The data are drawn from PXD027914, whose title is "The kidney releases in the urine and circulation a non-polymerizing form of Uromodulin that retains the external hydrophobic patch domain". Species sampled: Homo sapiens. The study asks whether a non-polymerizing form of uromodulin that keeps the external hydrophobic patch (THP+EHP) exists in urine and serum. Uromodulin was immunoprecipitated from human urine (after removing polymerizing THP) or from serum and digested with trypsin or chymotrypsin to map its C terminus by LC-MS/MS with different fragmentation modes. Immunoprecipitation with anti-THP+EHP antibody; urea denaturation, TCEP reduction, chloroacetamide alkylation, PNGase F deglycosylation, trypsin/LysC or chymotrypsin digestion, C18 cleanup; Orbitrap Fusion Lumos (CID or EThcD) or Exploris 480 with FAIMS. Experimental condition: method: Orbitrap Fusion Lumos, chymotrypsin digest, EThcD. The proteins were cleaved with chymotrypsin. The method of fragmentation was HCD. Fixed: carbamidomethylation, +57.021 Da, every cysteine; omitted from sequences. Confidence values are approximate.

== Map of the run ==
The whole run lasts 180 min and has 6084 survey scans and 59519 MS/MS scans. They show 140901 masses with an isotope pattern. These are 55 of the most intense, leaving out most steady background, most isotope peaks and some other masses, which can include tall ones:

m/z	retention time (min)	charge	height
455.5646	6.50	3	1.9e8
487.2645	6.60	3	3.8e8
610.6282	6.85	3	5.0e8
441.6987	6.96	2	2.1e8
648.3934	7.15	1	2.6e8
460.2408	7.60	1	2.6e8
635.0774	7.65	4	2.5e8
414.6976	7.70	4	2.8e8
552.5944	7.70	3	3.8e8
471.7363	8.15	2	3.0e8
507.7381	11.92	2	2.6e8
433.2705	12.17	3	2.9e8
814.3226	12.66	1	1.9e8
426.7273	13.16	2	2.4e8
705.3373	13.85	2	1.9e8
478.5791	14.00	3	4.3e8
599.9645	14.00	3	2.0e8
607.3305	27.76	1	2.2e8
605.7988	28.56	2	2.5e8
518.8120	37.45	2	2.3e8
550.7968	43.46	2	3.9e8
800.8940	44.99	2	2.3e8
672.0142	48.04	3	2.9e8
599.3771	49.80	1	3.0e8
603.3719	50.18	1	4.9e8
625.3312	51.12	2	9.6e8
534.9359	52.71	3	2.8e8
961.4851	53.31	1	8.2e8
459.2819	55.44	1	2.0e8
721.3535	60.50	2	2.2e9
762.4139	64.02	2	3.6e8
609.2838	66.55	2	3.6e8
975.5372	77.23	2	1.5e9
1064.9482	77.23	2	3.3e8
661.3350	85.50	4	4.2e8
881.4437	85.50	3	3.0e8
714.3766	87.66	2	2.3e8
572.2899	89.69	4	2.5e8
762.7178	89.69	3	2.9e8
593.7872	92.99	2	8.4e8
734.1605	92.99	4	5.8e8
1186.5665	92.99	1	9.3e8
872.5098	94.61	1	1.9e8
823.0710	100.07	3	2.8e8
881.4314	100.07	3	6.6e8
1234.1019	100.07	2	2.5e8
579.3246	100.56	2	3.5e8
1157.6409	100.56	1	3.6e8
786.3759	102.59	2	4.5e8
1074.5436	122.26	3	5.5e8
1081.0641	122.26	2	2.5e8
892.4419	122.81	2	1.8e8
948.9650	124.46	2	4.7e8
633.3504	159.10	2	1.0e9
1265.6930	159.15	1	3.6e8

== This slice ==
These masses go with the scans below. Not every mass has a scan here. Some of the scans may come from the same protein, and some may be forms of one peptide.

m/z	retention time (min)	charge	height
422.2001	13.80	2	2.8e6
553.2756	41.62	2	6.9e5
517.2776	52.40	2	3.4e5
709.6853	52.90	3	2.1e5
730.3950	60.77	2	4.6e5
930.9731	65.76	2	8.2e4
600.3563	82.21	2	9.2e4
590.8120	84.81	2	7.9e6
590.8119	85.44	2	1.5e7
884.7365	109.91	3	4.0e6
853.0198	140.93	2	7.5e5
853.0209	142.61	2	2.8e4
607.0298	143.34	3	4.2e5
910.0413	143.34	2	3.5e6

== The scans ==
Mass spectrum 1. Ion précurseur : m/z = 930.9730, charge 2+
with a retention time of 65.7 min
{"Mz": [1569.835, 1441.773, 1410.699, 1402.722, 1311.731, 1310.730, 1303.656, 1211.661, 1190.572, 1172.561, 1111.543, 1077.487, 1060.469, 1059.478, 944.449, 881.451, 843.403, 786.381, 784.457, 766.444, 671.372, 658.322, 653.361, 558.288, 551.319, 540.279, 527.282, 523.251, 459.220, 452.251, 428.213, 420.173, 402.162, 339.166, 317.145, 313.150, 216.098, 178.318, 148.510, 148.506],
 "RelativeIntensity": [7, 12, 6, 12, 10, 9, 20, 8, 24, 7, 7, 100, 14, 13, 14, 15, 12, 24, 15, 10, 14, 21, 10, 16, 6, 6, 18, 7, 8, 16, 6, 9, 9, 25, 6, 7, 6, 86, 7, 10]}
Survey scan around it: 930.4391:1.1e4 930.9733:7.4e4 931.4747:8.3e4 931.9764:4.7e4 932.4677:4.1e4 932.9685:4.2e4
Interpretation: AATSQVLLPSKDVMQGTD
Match confidence: 0.90
Ions assigned: 420.17 is y4+, 1077.49 is y10+, 1190.57 is y11+, 1303.66 is y12+, 1402.72 is y13+, 459.22 is b5+, 558.29 is b6+, 671.37 is b7+, 784.46 is b8+, 1211.66 is b12+, 1310.73 is b13+, 1441.77 is b14+, 1569.84 is b15+, 402.16 is y4-H2O+, 1059.48 is y10-H2O+, 1060.47 is y10-NH3+, 1172.56 is y11-H2O+, 313.15 is b4-H2O+, 540.28 is b6-H2O+, 653.36 is b7-H2O+, 766.44 is b8-H2O+, 216.10 is internal SQ, 317.15 is internal TSQ, 428.21 is internal PSKD, 527.28 is internal PSKDV, 658.32 is internal PSKDVM, 1311.73 is b13+ isotope

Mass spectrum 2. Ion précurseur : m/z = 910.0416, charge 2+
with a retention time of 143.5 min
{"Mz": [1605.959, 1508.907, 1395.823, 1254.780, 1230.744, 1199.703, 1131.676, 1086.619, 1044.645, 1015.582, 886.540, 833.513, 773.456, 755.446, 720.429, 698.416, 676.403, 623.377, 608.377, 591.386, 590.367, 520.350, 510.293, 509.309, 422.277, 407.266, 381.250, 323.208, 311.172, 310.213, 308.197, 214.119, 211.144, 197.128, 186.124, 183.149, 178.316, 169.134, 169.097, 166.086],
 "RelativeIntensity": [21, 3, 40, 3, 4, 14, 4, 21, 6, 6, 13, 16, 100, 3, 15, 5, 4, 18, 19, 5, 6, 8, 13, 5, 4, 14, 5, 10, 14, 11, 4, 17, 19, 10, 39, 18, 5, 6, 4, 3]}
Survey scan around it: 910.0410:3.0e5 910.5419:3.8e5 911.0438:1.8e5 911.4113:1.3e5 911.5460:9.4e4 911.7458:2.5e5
Interpretation: NVPLPVIAELPPKVSVF
Match confidence: 0.99
Ions assigned: 166.09 is y1+, 676.40 is y6+, 773.46 is y7+, 886.54 is y8+, 1015.58 is y9+, 1086.62 is y10+, 1199.70 is y11+, 1395.82 is y13+, 698.42 is y13++, 1508.91 is y14+, 1605.96 is y15+, 214.12 is b2+, 311.17 is b3+, 755.45 is y7-H2O+, 186.12 is a2+, 169.13 is internal VP-CO, 183.15 is internal PL-CO, 197.13 is internal VP, 211.14 is internal PL, 308.20 is internal PLP, 310.21 is internal VPL, 323.21 is internal PPK, 381.25 is internal PVIA, 407.27 is internal VPLP, 422.28 is internal PPKV, 509.31 is internal PPKVS, 510.29 is internal PVIAE, 520.35 is internal PLPVI, 591.39 is internal PLPVIA, 608.38 is internal PPKVSV, 623.38 is internal PVIAEL

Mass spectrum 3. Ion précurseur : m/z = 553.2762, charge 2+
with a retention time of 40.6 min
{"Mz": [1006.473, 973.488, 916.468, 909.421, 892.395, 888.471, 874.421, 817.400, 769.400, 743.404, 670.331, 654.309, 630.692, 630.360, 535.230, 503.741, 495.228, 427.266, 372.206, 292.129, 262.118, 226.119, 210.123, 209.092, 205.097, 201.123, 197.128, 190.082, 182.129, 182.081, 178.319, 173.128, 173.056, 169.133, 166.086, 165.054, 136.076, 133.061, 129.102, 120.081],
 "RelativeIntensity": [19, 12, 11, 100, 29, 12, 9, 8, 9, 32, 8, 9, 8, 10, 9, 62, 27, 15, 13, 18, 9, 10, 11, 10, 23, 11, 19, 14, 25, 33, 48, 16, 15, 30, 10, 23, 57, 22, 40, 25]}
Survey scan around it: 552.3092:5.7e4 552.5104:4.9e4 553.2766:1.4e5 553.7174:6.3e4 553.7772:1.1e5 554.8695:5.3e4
Interpretation: VPPRDGFFGN
Match confidence: 0.99
Ions assigned: 133.06 is y1+, 190.08 is y2+, 909.42 is y8+, 1006.47 is y9+, 503.74 is y9++, 197.13 is b2+, 769.40 is b7+, 916.47 is b8+, 973.49 is b9+, 173.06 is y2-NH3+, 892.40 is y8-NH3+, 495.23 is y9-NH3++, 169.13 is a2+, 888.47 is a8+, 205.10 is internal GF, 670.33 is internal PPRDGF, 120.08 is immonium F

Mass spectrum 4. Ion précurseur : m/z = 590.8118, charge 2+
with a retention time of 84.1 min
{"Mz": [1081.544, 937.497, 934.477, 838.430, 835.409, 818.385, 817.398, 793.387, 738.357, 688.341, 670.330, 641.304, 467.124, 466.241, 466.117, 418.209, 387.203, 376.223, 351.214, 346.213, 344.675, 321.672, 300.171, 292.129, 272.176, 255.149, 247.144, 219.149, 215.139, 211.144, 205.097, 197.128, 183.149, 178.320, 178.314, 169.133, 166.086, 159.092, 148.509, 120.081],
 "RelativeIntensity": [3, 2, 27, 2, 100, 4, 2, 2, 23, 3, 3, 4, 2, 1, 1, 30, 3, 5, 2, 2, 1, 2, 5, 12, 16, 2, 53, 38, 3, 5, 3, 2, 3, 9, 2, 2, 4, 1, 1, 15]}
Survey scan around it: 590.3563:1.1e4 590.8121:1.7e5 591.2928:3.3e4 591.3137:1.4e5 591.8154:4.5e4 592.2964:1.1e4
Interpretation: VFVPPRDGFF
Match confidence: 0.99
Ions assigned: 166.09 is y1+, 641.30 is y5+, 738.36 is y6+, 835.41 is y7+, 418.21 is y7++, 934.48 is y8+, 1081.54 is y9+, 247.14 is b2+, 346.21 is b3+, 817.40 is y7-H2O+, 818.39 is y7-NH3+, 219.15 is a2+, 169.13 is internal VP-CO, 197.13 is internal VP, 205.10 is internal GF, 351.21 is internal PPR, 466.24 is internal PPRD, 670.33 is internal PPRDGF, 120.08 is immonium F

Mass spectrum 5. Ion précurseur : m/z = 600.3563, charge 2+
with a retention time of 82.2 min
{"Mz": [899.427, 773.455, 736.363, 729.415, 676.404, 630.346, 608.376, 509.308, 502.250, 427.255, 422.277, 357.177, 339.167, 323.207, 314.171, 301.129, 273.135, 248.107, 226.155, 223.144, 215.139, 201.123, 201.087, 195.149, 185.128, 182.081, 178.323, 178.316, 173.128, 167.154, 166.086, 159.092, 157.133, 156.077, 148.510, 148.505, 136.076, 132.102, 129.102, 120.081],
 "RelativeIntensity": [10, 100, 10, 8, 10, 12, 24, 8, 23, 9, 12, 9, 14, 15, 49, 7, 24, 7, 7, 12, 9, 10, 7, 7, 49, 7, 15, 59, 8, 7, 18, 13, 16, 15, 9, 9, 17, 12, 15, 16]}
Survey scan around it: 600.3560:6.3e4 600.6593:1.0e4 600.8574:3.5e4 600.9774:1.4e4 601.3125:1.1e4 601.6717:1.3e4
Compared with scan 2, this peptide measures about 619.37 Da lighter. Shared peaks include scan 2's y1+, y6+ and y7+.
Interpretation: IAELPPKVSVF
Match confidence: 0.99
Ions assigned: 166.09 is y1+, 676.40 is y6+, 773.46 is y7+, 185.13 is b2+, 314.17 is b3+, 427.26 is b4+, 157.13 is a2+, 323.21 is internal PPK, 422.28 is internal PPKV, 509.31 is internal PPKVS, 608.38 is internal PPKVSV, 120.08 is immonium F

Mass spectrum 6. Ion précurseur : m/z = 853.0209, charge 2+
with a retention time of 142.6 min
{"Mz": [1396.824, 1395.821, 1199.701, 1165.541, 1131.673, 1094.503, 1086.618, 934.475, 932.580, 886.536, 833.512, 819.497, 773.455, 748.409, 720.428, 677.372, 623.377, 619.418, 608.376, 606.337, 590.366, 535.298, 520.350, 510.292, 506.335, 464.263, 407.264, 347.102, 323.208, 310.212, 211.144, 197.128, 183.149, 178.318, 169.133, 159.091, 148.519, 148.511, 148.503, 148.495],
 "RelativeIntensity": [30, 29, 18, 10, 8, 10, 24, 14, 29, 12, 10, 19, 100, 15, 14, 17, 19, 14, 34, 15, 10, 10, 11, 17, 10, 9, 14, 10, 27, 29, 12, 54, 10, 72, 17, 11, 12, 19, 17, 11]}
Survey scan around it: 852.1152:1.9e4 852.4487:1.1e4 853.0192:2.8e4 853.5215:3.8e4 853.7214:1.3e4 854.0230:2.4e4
Relative to scan 2, this peptide measures about 114.04 Da lighter. The peaks in common include that scan's y7+, y8+, y10+, y11+ and y13+. Moved by the same mass: scan 2's b3+ to 197.13 (b2+ here).
Interpretation: VPLPVIAELPPKVSVF
Match confidence: 0.90
Ions assigned: 773.46 is y7+, 886.54 is y8+, 1086.62 is y10+, 1199.70 is y11+, 1395.82 is y13+, 197.13 is b2+, 310.21 is b3+, 407.26 is b4+, 506.34 is b5+, 619.42 is b6+, 819.50 is b8+, 932.58 is b9+, 535.30 is y10-NH3++, 169.13 is a2+, 183.15 is internal PL-CO, 211.14 is internal PL, 323.21 is internal PPK, 510.29 is internal PVIAE, 520.35 is internal PLPVI, 608.38 is internal PPKVSV, 623.38 is internal PVIAEL, 1396.82 is y13+ isotope

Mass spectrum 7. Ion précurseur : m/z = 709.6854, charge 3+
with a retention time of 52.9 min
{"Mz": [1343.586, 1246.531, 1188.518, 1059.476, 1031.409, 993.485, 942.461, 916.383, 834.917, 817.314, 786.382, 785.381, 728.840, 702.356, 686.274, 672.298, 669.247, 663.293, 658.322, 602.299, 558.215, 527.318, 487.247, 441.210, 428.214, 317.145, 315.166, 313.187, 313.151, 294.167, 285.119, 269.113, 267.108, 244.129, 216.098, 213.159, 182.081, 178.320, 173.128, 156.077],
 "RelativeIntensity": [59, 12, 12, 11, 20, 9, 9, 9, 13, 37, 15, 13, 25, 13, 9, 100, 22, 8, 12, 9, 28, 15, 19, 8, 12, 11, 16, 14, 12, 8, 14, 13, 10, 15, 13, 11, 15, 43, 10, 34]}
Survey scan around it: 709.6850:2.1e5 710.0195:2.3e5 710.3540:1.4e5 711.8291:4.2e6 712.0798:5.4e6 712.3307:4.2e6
Interpretation: AATSQVLLPSKDVMQGTDEH
Match confidence: 0.99
Ions assigned: 156.08 is y1+, 285.12 is y2+, 558.22 is y5+, 686.27 is y6+, 817.31 is y7+, 916.38 is y8+, 1031.41 is y9+, 1246.53 is y11+, 1343.59 is y12+, 672.30 is y12++, 728.84 is y13++, 785.38 is y14++, 834.92 is y15++, 942.46 is y17++, 244.13 is b3+, 267.11 is y2-H2O+, 669.25 is y6-NH3+, 663.29 is y12-H2O++, 313.15 is b4-H2O+, 441.21 is b5-H2O+, 213.16 is internal VL, 216.10 is internal SQ, 313.19 is internal PSK, 315.17 is internal SQV, 317.15 is internal TSQ, 428.21 is internal PSKD, 658.32 is internal PSKDVM

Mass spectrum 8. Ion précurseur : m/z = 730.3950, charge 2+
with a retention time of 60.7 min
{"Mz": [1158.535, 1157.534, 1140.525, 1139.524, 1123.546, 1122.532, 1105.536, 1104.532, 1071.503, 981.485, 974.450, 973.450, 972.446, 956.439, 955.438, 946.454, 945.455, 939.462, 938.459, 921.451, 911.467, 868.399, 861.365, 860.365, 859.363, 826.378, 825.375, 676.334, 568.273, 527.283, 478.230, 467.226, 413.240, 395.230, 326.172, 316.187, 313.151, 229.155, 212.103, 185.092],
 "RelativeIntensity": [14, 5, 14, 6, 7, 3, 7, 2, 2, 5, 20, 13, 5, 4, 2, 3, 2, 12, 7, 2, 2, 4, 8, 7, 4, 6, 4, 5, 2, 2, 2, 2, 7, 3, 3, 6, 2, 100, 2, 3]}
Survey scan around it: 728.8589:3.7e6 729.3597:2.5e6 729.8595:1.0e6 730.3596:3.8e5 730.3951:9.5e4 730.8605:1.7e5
Interpretation: AATSQVLLPSKDVM
Match confidence: 0.45
Ions assigned: 676.33 is y6+, 313.15 is b4-H2O+

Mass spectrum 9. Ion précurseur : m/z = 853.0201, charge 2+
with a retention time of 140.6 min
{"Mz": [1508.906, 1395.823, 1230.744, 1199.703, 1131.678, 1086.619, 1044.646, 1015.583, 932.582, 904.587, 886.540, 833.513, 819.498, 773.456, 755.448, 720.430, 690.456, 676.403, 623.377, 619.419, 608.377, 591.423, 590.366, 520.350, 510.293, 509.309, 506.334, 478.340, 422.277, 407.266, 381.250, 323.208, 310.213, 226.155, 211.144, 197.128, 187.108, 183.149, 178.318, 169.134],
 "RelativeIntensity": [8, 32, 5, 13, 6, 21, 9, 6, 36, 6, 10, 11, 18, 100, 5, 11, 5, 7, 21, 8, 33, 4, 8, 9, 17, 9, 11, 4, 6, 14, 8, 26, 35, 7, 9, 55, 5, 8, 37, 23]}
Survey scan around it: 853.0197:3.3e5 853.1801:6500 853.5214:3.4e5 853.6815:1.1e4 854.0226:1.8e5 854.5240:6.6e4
Same precursor as scan 6, but 2 min earlier. The peaks in common include that scan's b6+, b8+, b9+, y7+, y8+, y10+, y11+ and y13+.
Interpretation: VPLPVIAELPPKVSVF
Match confidence: 0.99
Ions assigned: 676.40 is y6+, 773.46 is y7+, 886.54 is y8+, 1015.58 is y9+, 1086.62 is y10+, 1199.70 is y11+, 1395.82 is y13+, 1508.91 is y14+, 197.13 is b2+, 310.21 is b3+, 407.27 is b4+, 506.33 is b5+, 619.42 is b6+, 690.46 is b7+, 819.50 is b8+, 932.58 is b9+, 755.45 is y7-H2O+, 169.13 is a2+, 478.34 is a5+, 591.42 is a6+, 904.59 is a9+, 183.15 is internal PL-CO, 187.11 is internal VS, 211.14 is internal PL, 226.16 is internal PK, 323.21 is internal PPK, 381.25 is internal PVIA, 422.28 is internal PPKV, 509.31 is internal PPKVS, 510.29 is internal PVIAE, 520.35 is internal PLPVI, 608.38 is internal PPKVSV, 623.38 is internal PVIAEL

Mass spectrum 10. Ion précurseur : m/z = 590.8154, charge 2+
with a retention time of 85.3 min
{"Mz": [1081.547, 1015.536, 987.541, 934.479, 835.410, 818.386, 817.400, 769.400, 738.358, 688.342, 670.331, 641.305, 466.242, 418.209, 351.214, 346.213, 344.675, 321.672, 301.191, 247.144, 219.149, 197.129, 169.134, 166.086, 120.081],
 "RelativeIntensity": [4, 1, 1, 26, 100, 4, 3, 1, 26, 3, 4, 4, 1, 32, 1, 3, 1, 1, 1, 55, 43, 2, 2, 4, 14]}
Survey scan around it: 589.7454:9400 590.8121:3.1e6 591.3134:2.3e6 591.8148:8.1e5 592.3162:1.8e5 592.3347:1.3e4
The same precursor as scan 4. Shared peaks include scan 4's b3+, y1+, y5+, y6+, y7+, y7++, y8+ and y9+.
Interpretation: VFVPPRDGFF
Match confidence: 0.90
Ions assigned: 166.09 is y1+, 641.31 is y5+, 738.36 is y6+, 835.41 is y7+, 418.21 is y7++, 934.48 is y8+, 1081.55 is y9+, 247.14 is b2+, 346.21 is b3+, 1015.54 is b9+, 817.40 is y7-H2O+, 818.39 is y7-NH3+, 219.15 is a2+, 987.54 is a9+, 169.13 is internal VP-CO, 197.13 is internal VP, 351.21 is internal PPR, 466.24 is internal PPRD, 670.33 is internal PPRDGF, 120.08 is immonium F

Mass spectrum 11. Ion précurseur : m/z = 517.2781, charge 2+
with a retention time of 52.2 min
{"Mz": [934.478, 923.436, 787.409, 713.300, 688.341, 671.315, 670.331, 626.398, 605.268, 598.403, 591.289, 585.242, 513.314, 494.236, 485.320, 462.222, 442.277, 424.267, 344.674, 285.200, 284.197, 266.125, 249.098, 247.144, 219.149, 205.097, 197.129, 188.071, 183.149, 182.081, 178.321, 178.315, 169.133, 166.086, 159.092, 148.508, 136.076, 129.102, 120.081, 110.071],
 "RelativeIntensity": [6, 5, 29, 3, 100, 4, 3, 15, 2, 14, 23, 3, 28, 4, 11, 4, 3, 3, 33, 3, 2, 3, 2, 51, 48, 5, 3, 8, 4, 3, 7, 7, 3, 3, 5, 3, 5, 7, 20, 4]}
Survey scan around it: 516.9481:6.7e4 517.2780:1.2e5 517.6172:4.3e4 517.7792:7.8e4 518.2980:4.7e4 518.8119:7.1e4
Compared with scan 4, this peptide measures about 147.07 Da lighter. The peaks in common include scan 4's b2+ and y1+. Shifted by that mass, divided by the ion's charge: scan 4's y5+ to 494.24 (y4+ here), y6+ to 591.29 (y5+ here), y7+ to 688.34 (y6+ here), y7++ to 344.67 (y6++ here), y8+ to 787.41 (y7+ here).
Interpretation: VFVPPRDGF
Match confidence: 0.99
Ions assigned: 166.09 is y1+, 494.24 is y4+, 591.29 is y5+, 688.34 is y6+, 344.67 is y6++, 787.41 is y7+, 934.48 is y8+, 247.14 is b2+, 205.10 is y2-H2O+, 670.33 is y6-H2O+, 671.32 is y6-NH3+, 219.15 is a2+, 169.13 is internal VP-CO, 197.13 is internal VP, 120.08 is immonium F

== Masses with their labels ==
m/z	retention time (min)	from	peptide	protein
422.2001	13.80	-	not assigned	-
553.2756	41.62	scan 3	VPPRDGFFGN	IGHM (or a close relative)
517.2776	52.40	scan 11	VFVPPRDGF	IGHM (or a close relative)
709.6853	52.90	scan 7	AATSQVLLPSKDVMQGTDEH	IGHM (or a close relative)
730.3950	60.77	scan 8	AATSQVLLPSKDVM (only a guess)	IGHM (or a close relative), if the peptide is right
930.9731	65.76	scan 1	AATSQVLLPSKDVMQGTD	IGHM (or a close relative)
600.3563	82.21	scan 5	IAELPPKVSVF	IGHM (or a close relative)
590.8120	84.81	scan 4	VFVPPRDGFF	IGHM (or a close relative)
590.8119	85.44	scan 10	VFVPPRDGFF	IGHM (or a close relative)
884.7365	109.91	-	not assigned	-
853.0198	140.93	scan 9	VPLPVIAELPPKVSVF	IGHM (or a close relative)
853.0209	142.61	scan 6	VPLPVIAELPPKVSVF	IGHM (or a close relative)
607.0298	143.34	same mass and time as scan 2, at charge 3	NVPLPVIAELPPKVSVF	IGHM (or a close relative)
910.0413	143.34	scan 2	NVPLPVIAELPPKVSVF	IGHM (or a close relative)

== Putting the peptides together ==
- Scans 1, 2, 3, 4, 5, 6, 7, 9, 10 and 11: 8 peptides of Immunoglobulin heavy constant mu (IGHM, P01871). These scans cover residues 66-85 and 100-126 of its 474 residues. Each could also come from a close relative. Scan 8 may belong here too.